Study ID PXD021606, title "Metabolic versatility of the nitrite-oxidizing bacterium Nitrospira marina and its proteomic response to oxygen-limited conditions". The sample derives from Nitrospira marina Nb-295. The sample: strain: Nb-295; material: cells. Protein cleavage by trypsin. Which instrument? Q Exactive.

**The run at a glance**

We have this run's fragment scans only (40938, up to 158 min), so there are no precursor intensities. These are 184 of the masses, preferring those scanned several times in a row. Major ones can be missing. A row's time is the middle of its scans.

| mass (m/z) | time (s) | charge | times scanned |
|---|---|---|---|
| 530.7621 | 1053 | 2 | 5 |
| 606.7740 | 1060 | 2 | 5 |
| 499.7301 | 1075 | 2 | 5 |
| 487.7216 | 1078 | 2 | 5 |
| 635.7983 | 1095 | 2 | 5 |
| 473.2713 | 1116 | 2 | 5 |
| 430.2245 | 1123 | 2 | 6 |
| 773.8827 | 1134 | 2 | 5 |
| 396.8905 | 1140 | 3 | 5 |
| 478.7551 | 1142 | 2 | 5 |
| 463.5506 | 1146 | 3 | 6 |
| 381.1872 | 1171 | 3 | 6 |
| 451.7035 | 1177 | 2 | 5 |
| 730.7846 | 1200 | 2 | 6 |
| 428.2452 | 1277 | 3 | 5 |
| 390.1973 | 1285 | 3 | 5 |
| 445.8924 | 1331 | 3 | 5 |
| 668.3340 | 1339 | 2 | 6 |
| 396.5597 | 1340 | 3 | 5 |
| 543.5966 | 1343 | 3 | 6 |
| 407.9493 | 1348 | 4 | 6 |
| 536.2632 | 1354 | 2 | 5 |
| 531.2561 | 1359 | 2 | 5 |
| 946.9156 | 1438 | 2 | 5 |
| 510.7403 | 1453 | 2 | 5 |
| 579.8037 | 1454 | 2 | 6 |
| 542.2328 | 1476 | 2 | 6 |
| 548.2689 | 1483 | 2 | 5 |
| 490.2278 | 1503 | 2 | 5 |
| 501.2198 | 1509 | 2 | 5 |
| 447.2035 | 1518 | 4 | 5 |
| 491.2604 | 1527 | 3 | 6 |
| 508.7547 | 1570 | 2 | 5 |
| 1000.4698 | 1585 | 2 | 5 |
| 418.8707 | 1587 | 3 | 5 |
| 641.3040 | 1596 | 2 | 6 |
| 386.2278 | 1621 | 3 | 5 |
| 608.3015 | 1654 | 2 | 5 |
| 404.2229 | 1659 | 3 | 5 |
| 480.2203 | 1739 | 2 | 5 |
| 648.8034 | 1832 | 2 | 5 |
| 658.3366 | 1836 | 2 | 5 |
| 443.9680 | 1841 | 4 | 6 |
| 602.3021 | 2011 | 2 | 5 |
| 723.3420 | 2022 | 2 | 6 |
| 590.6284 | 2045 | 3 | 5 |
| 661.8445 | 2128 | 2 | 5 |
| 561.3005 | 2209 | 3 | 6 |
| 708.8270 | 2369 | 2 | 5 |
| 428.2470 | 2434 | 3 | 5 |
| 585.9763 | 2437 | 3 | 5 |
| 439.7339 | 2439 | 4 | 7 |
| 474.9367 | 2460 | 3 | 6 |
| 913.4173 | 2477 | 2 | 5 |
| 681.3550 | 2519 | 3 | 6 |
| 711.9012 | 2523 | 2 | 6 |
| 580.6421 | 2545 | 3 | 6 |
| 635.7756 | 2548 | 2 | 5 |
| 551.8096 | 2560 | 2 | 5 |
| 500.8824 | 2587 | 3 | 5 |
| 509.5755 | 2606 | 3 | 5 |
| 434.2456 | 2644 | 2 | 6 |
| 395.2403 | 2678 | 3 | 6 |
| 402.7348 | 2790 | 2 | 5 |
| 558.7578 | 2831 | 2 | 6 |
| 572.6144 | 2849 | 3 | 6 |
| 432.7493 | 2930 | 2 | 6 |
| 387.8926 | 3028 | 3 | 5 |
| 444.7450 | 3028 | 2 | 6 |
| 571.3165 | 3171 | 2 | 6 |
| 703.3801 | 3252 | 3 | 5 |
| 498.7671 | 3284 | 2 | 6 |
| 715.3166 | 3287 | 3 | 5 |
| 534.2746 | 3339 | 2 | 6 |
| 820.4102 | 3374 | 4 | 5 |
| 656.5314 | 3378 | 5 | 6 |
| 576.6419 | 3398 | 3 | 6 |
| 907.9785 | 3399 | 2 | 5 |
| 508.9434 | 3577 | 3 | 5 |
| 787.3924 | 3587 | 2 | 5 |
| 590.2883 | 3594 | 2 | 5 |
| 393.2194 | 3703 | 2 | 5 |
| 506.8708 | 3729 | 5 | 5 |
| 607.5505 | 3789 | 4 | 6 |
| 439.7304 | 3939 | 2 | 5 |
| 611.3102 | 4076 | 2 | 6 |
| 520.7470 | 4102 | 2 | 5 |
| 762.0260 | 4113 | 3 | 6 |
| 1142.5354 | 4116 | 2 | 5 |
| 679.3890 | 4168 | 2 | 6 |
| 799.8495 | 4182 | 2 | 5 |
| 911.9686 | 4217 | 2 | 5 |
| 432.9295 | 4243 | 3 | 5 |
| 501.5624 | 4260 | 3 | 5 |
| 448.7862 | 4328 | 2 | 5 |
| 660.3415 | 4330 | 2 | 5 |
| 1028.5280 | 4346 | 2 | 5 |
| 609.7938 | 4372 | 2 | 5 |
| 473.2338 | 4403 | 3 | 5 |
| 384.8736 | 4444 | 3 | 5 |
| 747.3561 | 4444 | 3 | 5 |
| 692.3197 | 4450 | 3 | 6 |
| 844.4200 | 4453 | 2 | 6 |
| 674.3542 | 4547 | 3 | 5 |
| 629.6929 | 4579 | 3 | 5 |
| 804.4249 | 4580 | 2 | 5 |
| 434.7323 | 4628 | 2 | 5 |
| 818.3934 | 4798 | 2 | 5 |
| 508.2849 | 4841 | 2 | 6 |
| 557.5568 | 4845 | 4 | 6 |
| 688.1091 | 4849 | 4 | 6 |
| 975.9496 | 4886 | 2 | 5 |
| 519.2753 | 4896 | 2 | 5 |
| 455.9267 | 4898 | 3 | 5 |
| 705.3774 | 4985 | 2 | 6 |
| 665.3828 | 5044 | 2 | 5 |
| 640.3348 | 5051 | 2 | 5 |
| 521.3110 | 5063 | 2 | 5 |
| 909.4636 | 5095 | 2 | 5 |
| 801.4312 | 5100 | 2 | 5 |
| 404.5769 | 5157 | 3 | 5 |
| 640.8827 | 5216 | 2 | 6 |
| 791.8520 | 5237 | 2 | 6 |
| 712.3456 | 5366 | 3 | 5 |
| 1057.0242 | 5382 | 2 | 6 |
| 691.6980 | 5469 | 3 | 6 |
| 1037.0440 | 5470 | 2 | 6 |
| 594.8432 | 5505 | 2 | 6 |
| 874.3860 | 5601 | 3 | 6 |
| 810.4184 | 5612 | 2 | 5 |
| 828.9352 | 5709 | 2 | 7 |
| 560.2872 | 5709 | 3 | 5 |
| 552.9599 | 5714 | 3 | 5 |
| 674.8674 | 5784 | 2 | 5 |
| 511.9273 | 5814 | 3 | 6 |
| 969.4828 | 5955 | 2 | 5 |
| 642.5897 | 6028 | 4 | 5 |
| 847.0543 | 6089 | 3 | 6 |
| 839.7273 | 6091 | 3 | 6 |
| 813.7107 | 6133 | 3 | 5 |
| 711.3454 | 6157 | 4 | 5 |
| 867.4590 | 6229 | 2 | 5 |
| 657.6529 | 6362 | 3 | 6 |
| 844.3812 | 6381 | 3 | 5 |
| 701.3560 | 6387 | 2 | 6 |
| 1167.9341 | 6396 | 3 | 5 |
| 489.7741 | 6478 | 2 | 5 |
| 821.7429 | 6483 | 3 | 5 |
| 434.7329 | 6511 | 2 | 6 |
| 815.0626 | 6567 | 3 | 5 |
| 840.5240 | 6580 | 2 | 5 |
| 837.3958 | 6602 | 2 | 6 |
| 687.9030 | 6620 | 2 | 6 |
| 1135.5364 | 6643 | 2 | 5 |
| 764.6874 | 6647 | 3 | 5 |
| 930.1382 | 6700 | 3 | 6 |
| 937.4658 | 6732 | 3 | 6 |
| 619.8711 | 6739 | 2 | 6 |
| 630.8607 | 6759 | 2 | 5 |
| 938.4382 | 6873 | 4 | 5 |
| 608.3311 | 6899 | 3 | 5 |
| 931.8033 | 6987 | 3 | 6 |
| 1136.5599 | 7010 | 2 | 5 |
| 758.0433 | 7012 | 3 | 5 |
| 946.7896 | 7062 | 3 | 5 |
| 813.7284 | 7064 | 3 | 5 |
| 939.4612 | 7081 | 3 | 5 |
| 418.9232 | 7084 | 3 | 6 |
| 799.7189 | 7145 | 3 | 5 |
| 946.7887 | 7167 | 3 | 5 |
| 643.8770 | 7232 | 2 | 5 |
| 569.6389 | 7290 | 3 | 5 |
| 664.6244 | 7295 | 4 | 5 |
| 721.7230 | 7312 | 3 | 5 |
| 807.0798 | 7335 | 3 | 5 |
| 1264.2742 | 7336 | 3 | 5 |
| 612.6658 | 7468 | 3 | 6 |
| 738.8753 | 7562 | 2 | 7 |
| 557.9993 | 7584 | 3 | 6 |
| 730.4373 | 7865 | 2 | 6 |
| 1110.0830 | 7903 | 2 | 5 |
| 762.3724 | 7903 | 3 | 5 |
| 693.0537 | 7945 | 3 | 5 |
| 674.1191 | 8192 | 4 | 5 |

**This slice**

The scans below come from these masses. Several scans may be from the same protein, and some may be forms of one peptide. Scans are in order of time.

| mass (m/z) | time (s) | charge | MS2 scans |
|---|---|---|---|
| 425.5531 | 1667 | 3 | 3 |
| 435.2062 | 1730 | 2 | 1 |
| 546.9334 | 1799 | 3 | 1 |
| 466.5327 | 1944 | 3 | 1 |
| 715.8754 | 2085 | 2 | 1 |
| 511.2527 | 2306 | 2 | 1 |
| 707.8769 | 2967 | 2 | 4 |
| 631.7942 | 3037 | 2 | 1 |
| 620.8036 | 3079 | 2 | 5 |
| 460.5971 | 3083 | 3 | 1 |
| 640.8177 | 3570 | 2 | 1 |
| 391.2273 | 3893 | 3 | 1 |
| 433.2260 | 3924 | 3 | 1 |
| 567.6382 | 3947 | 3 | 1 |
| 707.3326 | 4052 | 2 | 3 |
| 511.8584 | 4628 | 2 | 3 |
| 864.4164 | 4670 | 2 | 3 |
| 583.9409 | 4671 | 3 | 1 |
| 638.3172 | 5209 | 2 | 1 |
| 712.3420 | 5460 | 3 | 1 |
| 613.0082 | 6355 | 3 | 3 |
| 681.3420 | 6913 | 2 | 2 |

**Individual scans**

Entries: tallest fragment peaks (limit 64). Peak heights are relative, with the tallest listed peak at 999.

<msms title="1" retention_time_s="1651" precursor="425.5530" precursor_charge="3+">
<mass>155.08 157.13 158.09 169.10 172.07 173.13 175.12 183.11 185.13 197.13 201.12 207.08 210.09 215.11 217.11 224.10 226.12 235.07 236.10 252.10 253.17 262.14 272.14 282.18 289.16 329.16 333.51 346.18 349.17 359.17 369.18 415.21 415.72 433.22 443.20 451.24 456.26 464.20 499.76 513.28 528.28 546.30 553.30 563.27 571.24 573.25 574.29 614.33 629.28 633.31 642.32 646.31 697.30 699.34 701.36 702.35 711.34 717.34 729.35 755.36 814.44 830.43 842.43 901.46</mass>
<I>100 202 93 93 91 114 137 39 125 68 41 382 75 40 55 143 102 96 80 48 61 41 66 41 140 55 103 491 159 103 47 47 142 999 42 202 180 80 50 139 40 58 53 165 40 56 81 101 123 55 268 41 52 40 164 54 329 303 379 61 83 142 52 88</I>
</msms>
Shortlist: no peptide assigned

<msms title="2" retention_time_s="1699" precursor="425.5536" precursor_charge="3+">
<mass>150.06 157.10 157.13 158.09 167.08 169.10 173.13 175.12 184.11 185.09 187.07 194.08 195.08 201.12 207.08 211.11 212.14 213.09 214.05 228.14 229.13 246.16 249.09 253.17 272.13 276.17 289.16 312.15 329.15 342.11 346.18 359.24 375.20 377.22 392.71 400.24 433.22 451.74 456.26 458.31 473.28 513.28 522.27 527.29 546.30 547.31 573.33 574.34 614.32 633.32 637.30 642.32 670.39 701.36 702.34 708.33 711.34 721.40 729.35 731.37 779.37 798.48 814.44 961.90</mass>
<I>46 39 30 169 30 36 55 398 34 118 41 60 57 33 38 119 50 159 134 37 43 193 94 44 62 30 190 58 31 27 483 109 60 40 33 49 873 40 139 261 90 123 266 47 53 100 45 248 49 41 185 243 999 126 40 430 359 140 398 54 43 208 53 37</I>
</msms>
Shortlist:
1. LRGD[Methyl]GESLSGGGR (80%)
2. LR[Methyl]GDGESLSGGGR (5%)
From: a variant or close relative of Vitamin B12-dependent ribonucleotide reductase (nrdJ, A0A0K2GCN6, Nitrospira moscoviensis)
Peak annotations, taking the likeliest candidate: [(433.22, "y(5)"), (346.18, "y(4)"), (729.35, "b(7)"), (175.12, "y(1)"), (711.34, "b(7)-H2O"), (642.32, "b(6)"), (289.16, "y(3)"), (158.09, "y(1)-NH3"), (456.26, "b(4)"), (701.36, "a(7)"), (513.28, "b(5)"), (272.13, "y(3)-NH3"), (173.13, "int SL-CO"), (546.30, "y(6)"), (614.32, "a(6)"), (253.17, "b(2)-NH3"), (187.07, "int GD[Methyl]"), (201.12, "int SL"), (329.15, "y(4)-NH3")]

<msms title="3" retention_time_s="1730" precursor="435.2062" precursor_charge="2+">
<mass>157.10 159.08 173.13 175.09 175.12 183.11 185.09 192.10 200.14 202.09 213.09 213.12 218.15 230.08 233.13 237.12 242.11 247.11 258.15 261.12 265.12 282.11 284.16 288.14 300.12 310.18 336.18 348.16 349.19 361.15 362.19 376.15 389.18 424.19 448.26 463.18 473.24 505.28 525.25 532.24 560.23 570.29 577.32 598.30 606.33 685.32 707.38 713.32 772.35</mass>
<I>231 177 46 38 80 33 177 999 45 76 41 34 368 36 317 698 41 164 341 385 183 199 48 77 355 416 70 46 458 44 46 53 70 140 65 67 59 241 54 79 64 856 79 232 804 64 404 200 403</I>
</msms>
Shortlist:
1. PSDPYYK (98%)
From: Putative Nitrite oxidoreductase, alpha subunit (NITMOv2_4033, A0A0K2GIJ5, Nitrospira moscoviensis)
Peak annotations: [(570.29, "y(4)"), (310.18, "y(2)"), (772.35, "y(6)"), (300.12, "b(3)"), (157.10, "a(2)"), (282.11, "b(3)-H2O"), (185.09, "b(2)"), (424.19, "int PYY"), (532.24, "a(5)"), (463.18, "int SDPY"), (560.23, "b(5)"), (685.32, "y(5)"), (473.24, "y(3)"), (376.15, "int DPY")]

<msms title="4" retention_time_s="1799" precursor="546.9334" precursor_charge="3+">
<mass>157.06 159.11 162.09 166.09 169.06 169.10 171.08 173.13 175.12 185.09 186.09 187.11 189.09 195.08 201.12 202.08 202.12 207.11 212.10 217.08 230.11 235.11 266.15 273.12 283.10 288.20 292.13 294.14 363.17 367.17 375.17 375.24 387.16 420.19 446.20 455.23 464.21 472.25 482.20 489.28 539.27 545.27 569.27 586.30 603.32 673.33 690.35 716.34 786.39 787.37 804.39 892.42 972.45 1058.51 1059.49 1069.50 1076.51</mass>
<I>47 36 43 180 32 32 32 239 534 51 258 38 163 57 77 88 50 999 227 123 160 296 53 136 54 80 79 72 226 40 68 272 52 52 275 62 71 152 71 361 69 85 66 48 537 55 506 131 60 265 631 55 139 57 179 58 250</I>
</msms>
Shortlist:
1. AYQTVSGQNSNNSVR[Methyl] (70%)
From: Vitamin B12-dependent ribonucleotide reductase (nrdJ, A0A0K2GCN6, Nitrospira moscoviensis), if the peptide is right
Peak annotations: [(207.11, "a(2)"), (804.39, "y(7)"), (603.32, "y(5)"), (690.35, "y(6)"), (489.28, "y(4)"), (235.11, "b(2)"), (446.20, "b(4)-H2O"), (375.24, "y(3)"), (787.37, "y(7)-NH3"), (186.09, "int GQ"), (1076.51, "y(10)"), (173.13, "int TV-CO"), (212.10, "int QT-H2O"), (363.17, "b(3)"), (1059.49, "y(10)-NH3"), (230.11, "int QT"), (472.25, "y(4)-NH3"), (972.45, "y(9)-NH3"), (273.12, "int SGQ"), (202.08, "int NS"), (545.27, "b(5)-H2O"), (288.20, "y(2)"), (292.13, "int YQ"), (201.12, "int TV"), (464.21, "b(4)"), (786.39, "y(7)-H2O"), (1058.51, "y(10)-H2O"), (673.33, "y(6)-NH3"), (387.16, "int SGQN"), (202.12, "int QT-CO"), (586.30, "y(5)-NH3"), (187.11, "int VS"), (159.11, "int VS-CO"), (169.10, "int VS-H2O")]

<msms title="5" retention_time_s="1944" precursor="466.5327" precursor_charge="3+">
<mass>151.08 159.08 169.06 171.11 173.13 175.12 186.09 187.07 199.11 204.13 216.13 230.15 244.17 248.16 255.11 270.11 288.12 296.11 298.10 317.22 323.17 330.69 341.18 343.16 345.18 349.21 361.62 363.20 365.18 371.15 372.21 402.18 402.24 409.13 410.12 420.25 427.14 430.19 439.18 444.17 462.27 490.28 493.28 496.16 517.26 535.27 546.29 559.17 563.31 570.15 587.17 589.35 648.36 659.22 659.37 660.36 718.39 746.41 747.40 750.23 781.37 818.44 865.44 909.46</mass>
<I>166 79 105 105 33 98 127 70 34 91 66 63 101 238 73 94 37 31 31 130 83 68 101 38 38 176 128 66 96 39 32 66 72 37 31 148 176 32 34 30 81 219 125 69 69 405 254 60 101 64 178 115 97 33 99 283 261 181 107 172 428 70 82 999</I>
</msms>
Shortlist: no reliable match

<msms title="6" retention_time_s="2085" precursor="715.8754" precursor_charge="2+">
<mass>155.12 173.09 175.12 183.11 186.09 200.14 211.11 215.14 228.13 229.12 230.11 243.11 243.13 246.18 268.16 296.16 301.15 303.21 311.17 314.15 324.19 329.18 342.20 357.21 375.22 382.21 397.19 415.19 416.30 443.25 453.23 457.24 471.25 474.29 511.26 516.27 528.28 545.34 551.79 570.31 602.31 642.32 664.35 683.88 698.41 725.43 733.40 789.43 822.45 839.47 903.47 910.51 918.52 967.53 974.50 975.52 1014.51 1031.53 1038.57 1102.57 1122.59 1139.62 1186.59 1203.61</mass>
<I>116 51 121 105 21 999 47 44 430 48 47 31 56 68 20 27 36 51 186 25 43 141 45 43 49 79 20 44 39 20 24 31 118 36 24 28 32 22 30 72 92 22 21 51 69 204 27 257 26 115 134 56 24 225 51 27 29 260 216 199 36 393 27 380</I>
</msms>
Shortlist:
1. NITAGANPM[Oxidation]EIKR (99%)
From: Chaperonin GroEL (groEL, A0A0K2G9S5, Nitrospira moscoviensis)
Peak annotations: [(200.14, "a(2)"), (228.13, "b(2)"), (1139.62, "y(11)-CH4SO"), (1203.61, "y(11)"), (1031.53, "y(9)"), (789.43, "y(6)"), (967.53, "y(9)-CH4SO"), (1038.57, "y(10)-CH4SO"), (725.43, "y(6)-CH4SO"), (1102.57, "y(10)"), (311.17, "b(3)-H2O"), (329.18, "b(3)"), (903.47, "y(7)"), (175.12, "y(1)"), (839.47, "y(7)-CH4SO"), (602.31, "y(11)++"), (382.21, "b(4)-H2O"), (570.31, "y(11)-CH4SO++"), (910.51, "y(8)-CH4SO"), (243.13, "int EI"), (974.50, "y(8)"), (173.09, "int TA"), (683.88, "parent-CH4SO++"), (303.21, "y(2)"), (211.11, "b(2)-NH3"), (230.11, "int TAG"), (215.14, "int IT"), (416.30, "y(3)"), (301.15, "int TAGA"), (528.28, "b(6)"), (243.11, "int GAN"), (457.24, "b(5)"), (551.79, "y(10)++"), (1014.51, "y(9)-NH3"), (516.27, "y(9)++"), (1186.59, "y(11)-NH3"), (314.15, "int AGAN"), (511.26, "b(6)-NH3"), (642.32, "b(7)"), (545.34, "y(4)"), (186.09, "int AN")]

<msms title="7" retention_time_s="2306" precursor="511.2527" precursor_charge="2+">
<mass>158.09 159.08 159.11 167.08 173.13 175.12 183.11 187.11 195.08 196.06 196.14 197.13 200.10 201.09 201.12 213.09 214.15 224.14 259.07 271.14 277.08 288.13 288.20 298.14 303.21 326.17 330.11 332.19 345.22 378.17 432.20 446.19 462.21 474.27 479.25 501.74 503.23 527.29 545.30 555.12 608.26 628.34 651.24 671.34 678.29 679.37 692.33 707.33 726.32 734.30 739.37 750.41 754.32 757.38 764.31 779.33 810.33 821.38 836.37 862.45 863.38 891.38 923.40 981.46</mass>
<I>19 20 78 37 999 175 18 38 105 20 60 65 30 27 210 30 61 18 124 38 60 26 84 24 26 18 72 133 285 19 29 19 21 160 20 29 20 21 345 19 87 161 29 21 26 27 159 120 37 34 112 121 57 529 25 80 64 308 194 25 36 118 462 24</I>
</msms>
Shortlist:
1. SIEM[Oxidation]AEGLR (99%)
From: Uncharacterized protein (NITMOv2_3620, A0A0K2GHC3, Nitrospira moscoviensis)
Peak annotations: [(173.13, "a(2)"), (757.38, "y(7)-CH4SO"), (545.30, "y(5)"), (821.38, "y(7)"), (345.22, "y(3)"), (201.12, "b(2)"), (175.12, "y(1)"), (628.34, "y(6)-CH4SO"), (474.27, "y(4)"), (692.33, "y(6)"), (259.07, "int EM[Oxidation]-H2O"), (288.20, "y(2)"), (277.08, "int EM[Oxidation]"), (734.30, "b(7)"), (201.09, "int AE"), (527.29, "y(5)-H2O"), (479.25, "parent-CH4SO++"), (158.09, "y(1)-NH3"), (183.11, "b(2)-H2O")]

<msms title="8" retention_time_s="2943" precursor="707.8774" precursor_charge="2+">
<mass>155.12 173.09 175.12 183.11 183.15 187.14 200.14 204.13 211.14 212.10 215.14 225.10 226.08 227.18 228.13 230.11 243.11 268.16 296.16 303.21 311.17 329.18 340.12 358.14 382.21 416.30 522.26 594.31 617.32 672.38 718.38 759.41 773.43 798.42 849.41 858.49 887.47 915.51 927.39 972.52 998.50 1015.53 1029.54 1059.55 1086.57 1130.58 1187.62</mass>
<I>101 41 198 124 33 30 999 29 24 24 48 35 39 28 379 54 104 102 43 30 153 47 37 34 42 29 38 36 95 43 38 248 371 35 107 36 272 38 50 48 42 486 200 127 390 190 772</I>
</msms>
Compared with scan 6, the neutral mass is about 16.00 Da lighter. Shared peaks include that scan's b(2), b(3), y(1), y(2) and y(3). Shifted by that mass: scan 6's y(6) to 773.43, y(7) to 887.47, y(9) to 1015.53, y(10) to 1086.57, y(11) to 1187.62.
Shortlist:
1. NITAGANPMEIKR (99%)
From: Chaperonin GroEL (groEL, A0A0K2G9S5, Nitrospira moscoviensis)
Peak annotations: [(200.14, "a(2)"), (1187.62, "y(11)"), (1015.53, "y(9)"), (1086.57, "y(10)"), (228.13, "b(2)"), (773.43, "y(6)"), (887.47, "y(7)"), (175.12, "y(1)"), (311.17, "b(3)-H2O"), (243.11, "int GAN"), (230.11, "int TAG"), (215.14, "int IT"), (329.18, "b(3)"), (382.21, "b(4)-H2O"), (998.50, "y(9)-NH3"), (173.09, "int TA"), (594.31, "y(11)++"), (358.14, "int PME"), (187.14, "int IT-CO"), (303.21, "y(2)"), (416.30, "y(3)"), (212.10, "int NP")]

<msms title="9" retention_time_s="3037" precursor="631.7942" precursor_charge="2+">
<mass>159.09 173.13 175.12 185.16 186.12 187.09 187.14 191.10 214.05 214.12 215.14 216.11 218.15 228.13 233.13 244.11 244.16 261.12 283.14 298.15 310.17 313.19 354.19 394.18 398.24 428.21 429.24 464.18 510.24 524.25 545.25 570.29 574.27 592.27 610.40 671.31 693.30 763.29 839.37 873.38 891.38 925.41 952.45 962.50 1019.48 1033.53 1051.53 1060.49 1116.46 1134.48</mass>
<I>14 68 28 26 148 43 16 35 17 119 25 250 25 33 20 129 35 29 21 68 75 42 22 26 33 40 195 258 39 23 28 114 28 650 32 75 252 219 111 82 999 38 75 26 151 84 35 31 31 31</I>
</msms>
Relative to scan 3, the neutral mass is about 393.18 Da heavier. Shared peaks include that scan's y(2) and y(4). Shifted by that mass: that scan's b(3) to 693.30 (b(6) here).
Shortlist:
1. GWKPSDPYYK with a sodium ion in place of a proton (+21.982 Da) (unlocalised) (90%)
From: Putative Nitrite oxidoreductase, alpha subunit (NITMOv2_4033, A0A0K2GIJ5, Nitrospira moscoviensis)
Peak annotations: [(891.38, "y(7)"), (693.30, "b(6)"), (216.11, "a(2)"), (1019.48, "y(8)"), (244.11, "b(2)"), (570.29, "y(4)"), (873.38, "y(7)-H2O"), (310.17, "y(2)"), (313.19, "int KPS"), (510.24, "y(8)++"), (1116.46, "b(9)"), (261.12, "int PY"), (354.19, "b(3)-H2O"), (159.09, "imm(W)")]

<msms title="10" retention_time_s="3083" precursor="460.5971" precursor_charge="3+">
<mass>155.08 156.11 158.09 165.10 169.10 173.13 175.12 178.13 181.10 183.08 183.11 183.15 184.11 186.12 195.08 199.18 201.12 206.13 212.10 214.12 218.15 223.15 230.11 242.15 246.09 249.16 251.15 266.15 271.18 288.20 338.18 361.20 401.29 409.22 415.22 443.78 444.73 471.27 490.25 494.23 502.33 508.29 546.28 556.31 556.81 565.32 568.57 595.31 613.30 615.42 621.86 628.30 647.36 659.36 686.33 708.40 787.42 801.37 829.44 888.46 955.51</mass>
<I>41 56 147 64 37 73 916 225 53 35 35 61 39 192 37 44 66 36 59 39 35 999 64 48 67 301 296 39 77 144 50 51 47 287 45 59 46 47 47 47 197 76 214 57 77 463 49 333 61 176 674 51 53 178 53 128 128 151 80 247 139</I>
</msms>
Shortlist:
1. HIQDRDLTLLR (99%)
From: Pyridoxine 5'-phosphate synthase (pdxJ, A0ABM8QUY0, Nitrospira defluvii)
Peak annotations: [(223.15, "a(2)"), (175.12, "y(1)"), (621.86, "y(10)++"), (565.32, "y(9)++"), (251.15, "b(2)"), (502.33, "y(4)"), (615.42, "y(5)"), (158.09, "y(1)-NH3"), (288.20, "y(2)"), (271.18, "y(2)-NH3"), (556.81, "y(9)-NH3++"), (443.78, "y(7)++"), (556.31, "y(9)-H2O++"), (361.20, "b(3)-H2O"), (242.15, "int IQ"), (490.25, "b(8)++"), (401.29, "y(3)"), (494.23, "b(4)")]

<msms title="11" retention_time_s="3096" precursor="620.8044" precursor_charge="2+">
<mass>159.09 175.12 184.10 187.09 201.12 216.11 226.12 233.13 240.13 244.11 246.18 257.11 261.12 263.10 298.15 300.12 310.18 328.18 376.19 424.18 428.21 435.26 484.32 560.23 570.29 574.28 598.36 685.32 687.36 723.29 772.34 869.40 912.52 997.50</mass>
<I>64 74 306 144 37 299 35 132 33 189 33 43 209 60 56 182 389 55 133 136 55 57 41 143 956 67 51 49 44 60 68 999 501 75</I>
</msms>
Compared with scan 9, the neutral mass is about 21.98 Da lighter. Recurring here: scan 9's b(2), y(2) and y(4). Shifted by that mass: that scan's y(7) to 869.40, y(8) to 997.50.
Shortlist:
1. GWKPSDPYYK (99%)
From: Putative Nitrite oxidoreductase, alpha subunit (NITMOv2_4033, A0A0K2GIJ5, Nitrospira moscoviensis)
Peak annotations: [(869.40, "y(7)"), (570.29, "y(4)"), (310.18, "y(2)"), (216.11, "a(2)"), (261.12, "int PY"), (244.11, "b(2)"), (300.12, "int PSD"), (424.18, "int PYY"), (233.13, "int PY-CO"), (997.50, "y(8)"), (772.34, "y(6)"), (159.09, "imm(W)"), (723.29, "int PSDPYY"), (428.21, "int KPSD"), (685.32, "y(5)")]

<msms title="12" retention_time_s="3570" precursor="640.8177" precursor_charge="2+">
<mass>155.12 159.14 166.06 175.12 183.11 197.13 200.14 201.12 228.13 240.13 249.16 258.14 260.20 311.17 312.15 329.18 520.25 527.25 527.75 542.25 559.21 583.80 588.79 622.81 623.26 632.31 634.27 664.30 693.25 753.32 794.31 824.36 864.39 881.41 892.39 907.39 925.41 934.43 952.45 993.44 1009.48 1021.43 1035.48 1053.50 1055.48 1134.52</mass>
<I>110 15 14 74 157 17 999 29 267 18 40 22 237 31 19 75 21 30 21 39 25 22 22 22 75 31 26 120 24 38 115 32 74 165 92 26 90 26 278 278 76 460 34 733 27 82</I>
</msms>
Shortlist: unknown

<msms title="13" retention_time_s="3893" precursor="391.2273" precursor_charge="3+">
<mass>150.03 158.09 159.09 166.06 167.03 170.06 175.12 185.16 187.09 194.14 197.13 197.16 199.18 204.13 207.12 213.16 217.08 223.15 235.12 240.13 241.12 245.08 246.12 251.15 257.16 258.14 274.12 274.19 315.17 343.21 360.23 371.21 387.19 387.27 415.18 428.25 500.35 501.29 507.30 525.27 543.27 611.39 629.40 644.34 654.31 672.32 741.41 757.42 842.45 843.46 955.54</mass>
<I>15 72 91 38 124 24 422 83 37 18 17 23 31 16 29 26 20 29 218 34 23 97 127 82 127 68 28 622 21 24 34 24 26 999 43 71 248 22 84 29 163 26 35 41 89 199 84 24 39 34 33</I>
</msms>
Shortlist:
1. KEGLDELIVR (99%)
From: CTP synthase (pyrG, A0A0K2GFH0, Nitrospira moscoviensis)
Peak annotations: [(387.27, "y(3)"), (274.19, "y(2)"), (175.12, "y(1)"), (500.35, "y(4)"), (672.32, "b(6)"), (543.27, "b(5)"), (257.16, "y(2)-NH3"), (245.08, "int DE"), (654.31, "b(6)-H2O"), (185.16, "int IV-CO"), (158.09, "y(1)-NH3"), (428.25, "b(4)"), (258.14, "b(2)"), (415.18, "int EGLD"), (629.40, "y(5)"), (240.13, "b(2)-H2O"), (525.27, "b(5)-H2O"), (611.39, "y(5)-H2O"), (213.16, "int IV"), (241.12, "b(2)-NH3"), (315.17, "b(3)"), (217.08, "int DE-CO"), (194.14, "y(3)++")]

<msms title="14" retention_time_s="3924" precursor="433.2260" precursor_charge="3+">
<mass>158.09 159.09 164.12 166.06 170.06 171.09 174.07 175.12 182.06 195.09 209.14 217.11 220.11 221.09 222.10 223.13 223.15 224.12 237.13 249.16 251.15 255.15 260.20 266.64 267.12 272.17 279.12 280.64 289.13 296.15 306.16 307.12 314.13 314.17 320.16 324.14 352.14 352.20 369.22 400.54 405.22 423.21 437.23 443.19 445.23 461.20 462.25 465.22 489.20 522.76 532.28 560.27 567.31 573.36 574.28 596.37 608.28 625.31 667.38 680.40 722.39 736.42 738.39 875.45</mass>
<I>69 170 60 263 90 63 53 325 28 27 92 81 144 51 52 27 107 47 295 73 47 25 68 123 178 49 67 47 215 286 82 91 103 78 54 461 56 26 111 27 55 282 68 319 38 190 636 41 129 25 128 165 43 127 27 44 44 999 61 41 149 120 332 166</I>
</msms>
Shortlist:
1. VHWHIYGVMR (99%)
From: Uncharacterized protein (NIDE0901, D8PBQ6, Nitrospira defluvii)
Peak annotations: [(625.31, "y(5)"), (462.25, "y(4)"), (324.14, "int HW"), (738.39, "y(6)"), (175.12, "y(1)"), (237.13, "b(2)"), (296.15, "int HW-CO"), (423.21, "b(3)"), (289.13, "y(2)-NH3"), (461.20, "int HWH"), (159.09, "imm(W)"), (875.45, "y(7)"), (560.27, "b(4)"), (532.28, "a(4)"), (223.15, "int HI-CO"), (209.14, "a(2)"), (306.16, "y(2)"), (158.09, "y(1)-NH3"), (437.23, "int WHI"), (405.22, "y(3)"), (320.16, "int YGV"), (221.09, "int YG"), (280.64, "b(4)++"), (251.15, "int HI"), (608.28, "y(5)-NH3"), (445.23, "y(4)-NH3"), (574.28, "int HWHI"), (522.76, "y(8)-NH3++")]

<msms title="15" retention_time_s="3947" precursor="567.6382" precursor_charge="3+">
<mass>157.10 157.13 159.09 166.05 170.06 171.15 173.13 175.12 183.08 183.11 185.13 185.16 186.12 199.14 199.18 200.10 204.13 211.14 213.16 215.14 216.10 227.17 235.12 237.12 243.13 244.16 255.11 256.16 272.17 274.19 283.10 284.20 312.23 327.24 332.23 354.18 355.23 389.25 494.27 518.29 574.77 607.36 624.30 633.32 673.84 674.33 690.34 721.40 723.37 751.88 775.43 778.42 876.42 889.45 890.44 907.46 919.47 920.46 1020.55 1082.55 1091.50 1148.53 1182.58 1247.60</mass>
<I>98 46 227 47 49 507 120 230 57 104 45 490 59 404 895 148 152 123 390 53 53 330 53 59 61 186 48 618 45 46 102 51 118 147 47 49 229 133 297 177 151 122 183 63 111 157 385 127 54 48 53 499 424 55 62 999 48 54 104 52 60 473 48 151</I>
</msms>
Shortlist:
1. NLVIIGSQWGDEGKGK (99%)
From: Adenylosuccinate synthetase (purA, A0ABM8RHR3, Nitrospira defluvii)
Peak annotations: [(1148.53, "y(11)"), (876.42, "y(8)"), (690.34, "y(7)"), (159.09, "imm(W)"), (518.29, "y(5)"), (204.13, "y(2)"), (574.77, "y(11)++"), (389.25, "y(4)"), (633.32, "y(6)"), (1091.50, "y(10)"), (186.12, "y(2)-H2O"), (332.23, "y(3)")]

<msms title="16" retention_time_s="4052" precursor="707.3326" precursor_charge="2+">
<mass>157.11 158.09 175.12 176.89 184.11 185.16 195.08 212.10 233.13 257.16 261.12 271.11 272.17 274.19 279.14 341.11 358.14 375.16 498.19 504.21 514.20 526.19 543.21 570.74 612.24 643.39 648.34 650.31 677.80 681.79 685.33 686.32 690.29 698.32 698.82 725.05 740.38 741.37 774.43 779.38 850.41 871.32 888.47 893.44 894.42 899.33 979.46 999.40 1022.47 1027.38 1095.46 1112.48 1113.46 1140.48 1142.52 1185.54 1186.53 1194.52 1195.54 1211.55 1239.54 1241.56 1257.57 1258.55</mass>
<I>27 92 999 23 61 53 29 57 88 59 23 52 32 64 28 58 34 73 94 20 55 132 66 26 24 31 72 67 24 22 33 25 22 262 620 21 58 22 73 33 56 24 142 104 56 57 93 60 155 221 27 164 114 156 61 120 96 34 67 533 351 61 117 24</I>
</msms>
Shortlist:
1. NPYENMGAQLVR plus a sodium ion in place of a proton (+21.982 Da), site not determined (90%)
From: Chaperonin GroEL (groEL, A0A0K2G9S5, Nitrospira moscoviensis)
Peak annotations: [(175.12, "y(1)"), (698.82, "parent-NH3++"), (1211.55, "a(11)"), (1239.54, "b(11)"), (698.32, "parent-H2O++"), (1027.38, "b(9)"), (1112.48, "a(10)"), (1140.48, "b(10)"), (1022.47, "y(9)-NH3"), (888.47, "y(8)"), (526.19, "b(4)"), (498.19, "a(4)"), (158.09, "y(1)-NH3"), (233.13, "int PY-CO"), (375.16, "b(3)"), (774.43, "y(7)"), (650.31, "y(11)++"), (274.19, "y(2)"), (184.11, "a(2)"), (999.40, "a(9)"), (257.16, "y(2)-NH3"), (899.33, "b(8)"), (212.10, "b(2)"), (358.14, "b(3)-NH3"), (643.39, "y(6)"), (195.08, "b(2)-NH3"), (157.11, "y(1)-H2O"), (261.12, "int PY")]

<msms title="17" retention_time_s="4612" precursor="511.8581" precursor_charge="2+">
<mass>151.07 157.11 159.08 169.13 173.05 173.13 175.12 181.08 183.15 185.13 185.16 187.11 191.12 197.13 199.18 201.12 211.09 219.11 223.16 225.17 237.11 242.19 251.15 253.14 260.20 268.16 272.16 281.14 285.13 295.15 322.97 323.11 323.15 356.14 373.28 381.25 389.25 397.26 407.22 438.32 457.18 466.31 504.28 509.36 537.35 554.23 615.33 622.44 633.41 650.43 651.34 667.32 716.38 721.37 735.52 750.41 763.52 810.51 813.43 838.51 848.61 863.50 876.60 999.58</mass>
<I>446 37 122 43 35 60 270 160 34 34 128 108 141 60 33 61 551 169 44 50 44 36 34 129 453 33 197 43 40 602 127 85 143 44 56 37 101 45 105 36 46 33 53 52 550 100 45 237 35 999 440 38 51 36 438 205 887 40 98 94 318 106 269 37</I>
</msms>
Shortlist:
1. RIPVALLIK (98%)
From: Sulfopyruvate decarboxylase, alpha subunit (comD, D8PB91, Nitrospira defluvii)
Peak annotations: [(650.43, "b(6)"), (763.52, "b(7)"), (537.35, "b(5)"), (260.20, "y(2)"), (735.52, "a(7)"), (848.61, "a(8)"), (876.60, "b(8)"), (622.44, "a(6)"), (373.28, "y(3)"), (509.36, "a(5)"), (381.25, "int IPVA"), (438.32, "a(4)"), (242.19, "y(2)-H2O"), (633.41, "b(6)-NH3"), (466.31, "b(4)"), (268.16, "int PVA")]

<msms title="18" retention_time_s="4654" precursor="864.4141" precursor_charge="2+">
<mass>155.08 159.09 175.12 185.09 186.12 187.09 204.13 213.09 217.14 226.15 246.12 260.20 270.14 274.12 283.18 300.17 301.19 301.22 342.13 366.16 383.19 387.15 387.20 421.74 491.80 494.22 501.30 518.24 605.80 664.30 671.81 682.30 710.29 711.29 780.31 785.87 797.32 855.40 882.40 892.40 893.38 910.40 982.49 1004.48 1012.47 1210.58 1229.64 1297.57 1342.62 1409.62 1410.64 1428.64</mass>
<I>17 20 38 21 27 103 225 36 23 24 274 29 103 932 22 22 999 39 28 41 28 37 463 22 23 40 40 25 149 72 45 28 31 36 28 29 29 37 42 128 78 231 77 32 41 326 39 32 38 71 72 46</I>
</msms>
Shortlist:
1. SWLMPMHQTDSLPGK (99%)
From: Putative Nitrite oxidoreductase, alpha subunit (NITMOv2_4033, A0A0K2GIJ5, Nitrospira moscoviensis)
Peak annotations: [(301.19, "y(3)"), (274.12, "b(2)"), (387.20, "b(3)"), (1210.58, "y(11)"), (246.12, "a(2)"), (204.13, "y(2)"), (605.80, "y(11)++"), (982.49, "y(9)"), (1409.62, "b(12)-H2O"), (366.16, "int PMH"), (501.30, "y(5)"), (494.22, "int PMHQ"), (855.40, "parent-H2O++"), (710.29, "int PMHQTD"), (186.12, "y(2)-H2O"), (518.24, "b(4)"), (300.17, "int WL"), (283.18, "y(3)-H2O"), (159.09, "imm(W)"), (155.08, "int PG")]

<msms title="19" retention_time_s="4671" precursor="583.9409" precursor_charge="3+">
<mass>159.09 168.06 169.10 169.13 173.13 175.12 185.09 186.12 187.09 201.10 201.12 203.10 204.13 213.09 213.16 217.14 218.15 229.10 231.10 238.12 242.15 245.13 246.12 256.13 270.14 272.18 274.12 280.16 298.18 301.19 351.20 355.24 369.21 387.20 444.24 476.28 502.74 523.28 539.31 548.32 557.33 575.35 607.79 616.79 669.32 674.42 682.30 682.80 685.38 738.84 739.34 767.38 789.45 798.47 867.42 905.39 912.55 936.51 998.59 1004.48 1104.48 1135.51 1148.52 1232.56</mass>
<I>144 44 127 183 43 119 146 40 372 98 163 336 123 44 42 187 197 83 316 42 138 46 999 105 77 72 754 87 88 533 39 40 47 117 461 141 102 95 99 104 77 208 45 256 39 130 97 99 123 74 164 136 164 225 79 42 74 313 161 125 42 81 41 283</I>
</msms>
Against scan 18, this peptide measures about 21.99 Da heavier. Recurring here: scan 18's b(2), b(3), y(2) and y(3). Moved by the same mass, divided by the ion's charge: that scan's y(9) to 1004.48, y(11) to 1232.56, y(11)++ to 616.79.
Shortlist:
1. SWLMPMHQTDSLPGK + a sodium ion in place of a proton (+21.982 Da) (site open) (90%)
From: Putative Nitrite oxidoreductase, alpha subunit (NITMOv2_4033, A0A0K2GIJ5, Nitrospira moscoviensis)
Peak annotations: [(246.12, "a(2)"), (274.12, "b(2)"), (301.19, "y(3)"), (1232.56, "y(11)"), (616.79, "y(11)++"), (159.09, "imm(W)"), (242.15, "y(5)-H2O++"), (1004.48, "y(9)"), (204.13, "y(2)"), (387.20, "b(3)"), (502.74, "y(9)++"), (682.80, "y(12)++ M+1"), (682.30, "y(12)++"), (298.18, "int SLP"), (280.16, "int SLP-H2O"), (1135.51, "y(10)"), (867.42, "y(8)"), (738.84, "y(13)++"), (607.79, "y(11)-H2O++"), (186.12, "y(2)-H2O")]

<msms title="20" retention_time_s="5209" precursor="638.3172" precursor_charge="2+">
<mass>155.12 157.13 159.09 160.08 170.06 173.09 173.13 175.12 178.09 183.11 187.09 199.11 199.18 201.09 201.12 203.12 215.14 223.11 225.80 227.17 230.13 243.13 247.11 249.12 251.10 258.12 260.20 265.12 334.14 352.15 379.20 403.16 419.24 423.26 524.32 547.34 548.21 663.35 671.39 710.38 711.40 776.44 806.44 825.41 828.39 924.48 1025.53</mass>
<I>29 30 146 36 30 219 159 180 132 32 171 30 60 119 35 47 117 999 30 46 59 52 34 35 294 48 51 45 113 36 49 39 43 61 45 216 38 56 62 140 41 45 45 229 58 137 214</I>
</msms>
Shortlist:
1. SYTVDWTYLK (98%)
From: Pup--protein ligase (pafA, A0A0K2GG80, Nitrospira moscoviensis)
Peak annotations: [(223.11, "a(2)"), (251.10, "b(2)"), (825.41, "y(6)"), (1025.53, "y(8)"), (173.13, "int TV-CO"), (159.09, "imm(W)"), (710.38, "y(5)"), (924.48, "y(7)"), (334.14, "b(3)-H2O"), (423.26, "y(3)"), (260.20, "y(2)"), (524.32, "y(4)"), (265.12, "int YT"), (403.16, "int DWT"), (352.15, "b(3)"), (201.12, "int TV"), (247.11, "int YT-H2O"), (183.11, "int TV-H2O")]

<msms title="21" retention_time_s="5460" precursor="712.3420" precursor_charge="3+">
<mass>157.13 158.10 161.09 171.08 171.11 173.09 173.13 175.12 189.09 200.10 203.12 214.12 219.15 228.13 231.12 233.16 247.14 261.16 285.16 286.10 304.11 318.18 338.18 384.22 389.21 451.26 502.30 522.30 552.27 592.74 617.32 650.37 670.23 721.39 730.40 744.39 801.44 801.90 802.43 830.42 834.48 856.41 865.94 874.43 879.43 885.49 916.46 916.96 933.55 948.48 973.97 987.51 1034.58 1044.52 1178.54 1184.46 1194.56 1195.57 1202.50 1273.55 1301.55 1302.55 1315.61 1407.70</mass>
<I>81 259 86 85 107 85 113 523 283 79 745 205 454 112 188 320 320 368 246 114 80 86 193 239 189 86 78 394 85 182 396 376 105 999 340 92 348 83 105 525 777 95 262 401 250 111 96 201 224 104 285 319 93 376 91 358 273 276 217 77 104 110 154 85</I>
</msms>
Shortlist:
1. TSDTAGDGTTTATVLAQAIYR with a sodium ion in place of a proton (+21.982 Da); the site is not settled (90%)
From: Chaperonin GroEL (groEL, A0A0K2G9S5, Nitrospira moscoviensis)
Peak annotations: [(721.39, "y(6)"), (834.48, "y(7)"), (830.42, "y(16)++"), (175.12, "y(1)"), (522.30, "y(4)"), (650.37, "y(5)"), (1184.46, "b(13)-H2O"), (973.97, "y(19)++"), (189.09, "b(2)"), (865.94, "y(17)++"), (384.22, "int LAQA"), (933.55, "y(8)"), (916.96, "y(18)++ M+1"), (338.18, "y(2)"), (286.10, "b(3)-H2O"), (1302.55, "b(14) M+1"), (670.23, "b(7)"), (1301.55, "b(14)"), (916.46, "y(18)++"), (1034.58, "y(9)"), (161.09, "a(2)"), (451.26, "y(3)"), (173.09, "int TA"), (171.08, "b(2)-H2O"), (801.90, "y(15)++"), (304.11, "b(3)"), (200.10, "int AQ"), (1273.55, "a(14)")]

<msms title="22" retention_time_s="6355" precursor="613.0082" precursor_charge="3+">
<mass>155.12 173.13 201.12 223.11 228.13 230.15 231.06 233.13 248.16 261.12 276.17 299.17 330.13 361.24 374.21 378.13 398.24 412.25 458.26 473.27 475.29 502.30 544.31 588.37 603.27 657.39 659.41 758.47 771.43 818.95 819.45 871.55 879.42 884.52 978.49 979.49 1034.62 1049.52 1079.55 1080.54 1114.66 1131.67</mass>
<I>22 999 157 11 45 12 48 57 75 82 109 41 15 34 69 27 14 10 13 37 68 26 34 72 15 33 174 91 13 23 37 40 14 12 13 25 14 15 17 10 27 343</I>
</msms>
Shortlist:
1. TVDDFKPYLVALNLTK (99%)
From: Radical SAM superfamily protein, putative Coenzyme PQQ synthesis protein E (NIDE0561, D8PAS6, Nitrospira defluvii)
Peak annotations: [(173.13, "a(2)"), (1131.67, "y(10)"), (659.41, "y(6)"), (201.12, "b(2)"), (276.17, "int FK"), (758.47, "y(7)"), (261.12, "int PY"), (248.16, "y(2)"), (588.37, "y(5)"), (374.21, "int PYL"), (475.29, "y(4)"), (233.13, "int PY-CO"), (231.06, "int DD"), (228.13, "int LN"), (299.17, "int ALN"), (871.55, "y(8)"), (819.45, "y(14)++ M+1"), (473.27, "int PYLV"), (361.24, "y(3)"), (544.31, "int PYLVA"), (657.39, "int PYLVAL"), (1114.66, "y(10)-NH3"), (378.13, "int DDF"), (502.30, "int KPYL"), (818.95, "y(14)++"), (330.13, "int VDD"), (1034.62, "y(9)"), (398.24, "int VALN"), (458.26, "y(4)-NH3"), (230.15, "y(2)-H2O"), (412.25, "int ALNL")]

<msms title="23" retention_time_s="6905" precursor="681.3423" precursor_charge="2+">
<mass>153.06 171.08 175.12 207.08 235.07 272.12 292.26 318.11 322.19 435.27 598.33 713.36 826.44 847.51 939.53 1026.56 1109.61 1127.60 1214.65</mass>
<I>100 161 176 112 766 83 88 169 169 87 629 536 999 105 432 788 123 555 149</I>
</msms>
Shortlist:
1. M[Oxidation]STSIIDYIFR (99%)
From: Vitamin B12-dependent ribonucleotide reductase (nrdJ, A0A0K2GCN6, Nitrospira moscoviensis)
Peak annotations: [(826.44, "y(6)"), (1026.56, "y(8)"), (235.07, "b(2)"), (598.33, "y(4)"), (1127.60, "y(9)"), (713.36, "y(5)"), (939.53, "y(7)"), (175.12, "y(1)"), (318.11, "b(3)-H2O"), (322.19, "y(2)"), (171.08, "b(2)-CH4SO"), (1214.65, "y(10)"), (1109.61, "y(9)-H2O"), (207.08, "a(2)"), (435.27, "y(3)"), (272.12, "b(3)-CH4SO")]

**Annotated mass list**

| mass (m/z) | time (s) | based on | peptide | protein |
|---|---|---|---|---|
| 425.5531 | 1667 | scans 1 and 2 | LRGD[Methyl]GESLSGGGR (site uncertain) | a variant or close relative of nrdJ |
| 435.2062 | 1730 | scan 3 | PSDPYYK | Putative Nitrite oxidoreductase, alpha subunit (A0A0K2GIJ5) |
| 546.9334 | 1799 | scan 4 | AYQTVSGQNSNNSVR[Methyl] (uncertain) | nrdJ, if the peptide is right |
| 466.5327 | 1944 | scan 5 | not assigned | - |
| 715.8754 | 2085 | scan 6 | NITAGANPM[Oxidation]EIKR | groEL |
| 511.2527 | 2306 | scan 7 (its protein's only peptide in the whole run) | SIEM[Oxidation]AEGLR | Uncharacterized protein (A0A0K2GHC3) (rests on one peptide) |
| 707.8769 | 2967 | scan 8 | NITAGANPMEIKR | groEL |
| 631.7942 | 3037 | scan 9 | GWKPSDPYYK, carrying a sodium ion in place of a proton (+21.982 Da) at an undetermined site | Putative Nitrite oxidoreductase, alpha subunit (A0A0K2GIJ5) |
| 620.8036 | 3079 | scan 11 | GWKPSDPYYK | Putative Nitrite oxidoreductase, alpha subunit (A0A0K2GIJ5) |
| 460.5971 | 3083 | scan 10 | HIQDRDLTLLR | pdxJ |
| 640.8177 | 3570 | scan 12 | not assigned | - |
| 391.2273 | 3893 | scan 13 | KEGLDELIVR | pyrG |
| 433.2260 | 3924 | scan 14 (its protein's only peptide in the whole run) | VHWHIYGVMR | Uncharacterized protein (D8PBQ6) (rests on one peptide) |
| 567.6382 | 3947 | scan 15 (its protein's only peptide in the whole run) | NLVIIGSQWGDEGKGK | purA (rests on one peptide) |
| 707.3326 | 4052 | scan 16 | NPYENMGAQLVR plus a sodium ion in place of a proton (+21.982 Da), site not determined | groEL |
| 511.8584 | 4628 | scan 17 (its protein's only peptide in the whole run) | RIPVALLIK | comD (rests on one peptide) |
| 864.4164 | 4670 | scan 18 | SWLMPMHQTDSLPGK | Putative Nitrite oxidoreductase, alpha subunit (A0A0K2GIJ5) |
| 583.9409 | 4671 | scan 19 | SWLMPMHQTDSLPGK + a sodium ion in place of a proton (+21.982 Da) (site open) | Putative Nitrite oxidoreductase, alpha subunit (A0A0K2GIJ5) |
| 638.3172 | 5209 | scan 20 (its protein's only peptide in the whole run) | SYTVDWTYLK | pafA (rests on one peptide) |
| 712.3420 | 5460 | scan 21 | TSDTAGDGTTTATVLAQAIYR + a sodium ion in place of a proton (+21.982 Da) (site open) | groEL |
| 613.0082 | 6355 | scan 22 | TVDDFKPYLVALNLTK | Radical SAM superfamily protein, putative Coenzyme PQQ synthesis protein E (D8PAS6) |
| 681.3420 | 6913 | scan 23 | M[Oxidation]STSIIDYIFR | nrdJ |

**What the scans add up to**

- Scans 2 and 23: 2 peptides of Vitamin B12-dependent ribonucleotide reductase (nrdJ, A0A0K2GCN6, Nitrospira moscoviensis) or of its close relatives. Scan 4 may belong here too.
- Scans 3, 9, 11, 18 and 19: 3 peptides of Putative Nitrite oxidoreductase, alpha subunit (NITMOv2_4033, A0A0K2GIJ5, Nitrospira moscoviensis). These scans cover residues 984-993 and 1059-1073 of its 1145 residues.
- Scans 6, 8, 16 and 21: 3 peptides of Chaperonin GroEL (groEL, A0A0K2G9S5, Nitrospira moscoviensis). These scans cover residues 63-74, 80-100 and 105-117 of its 545 residues.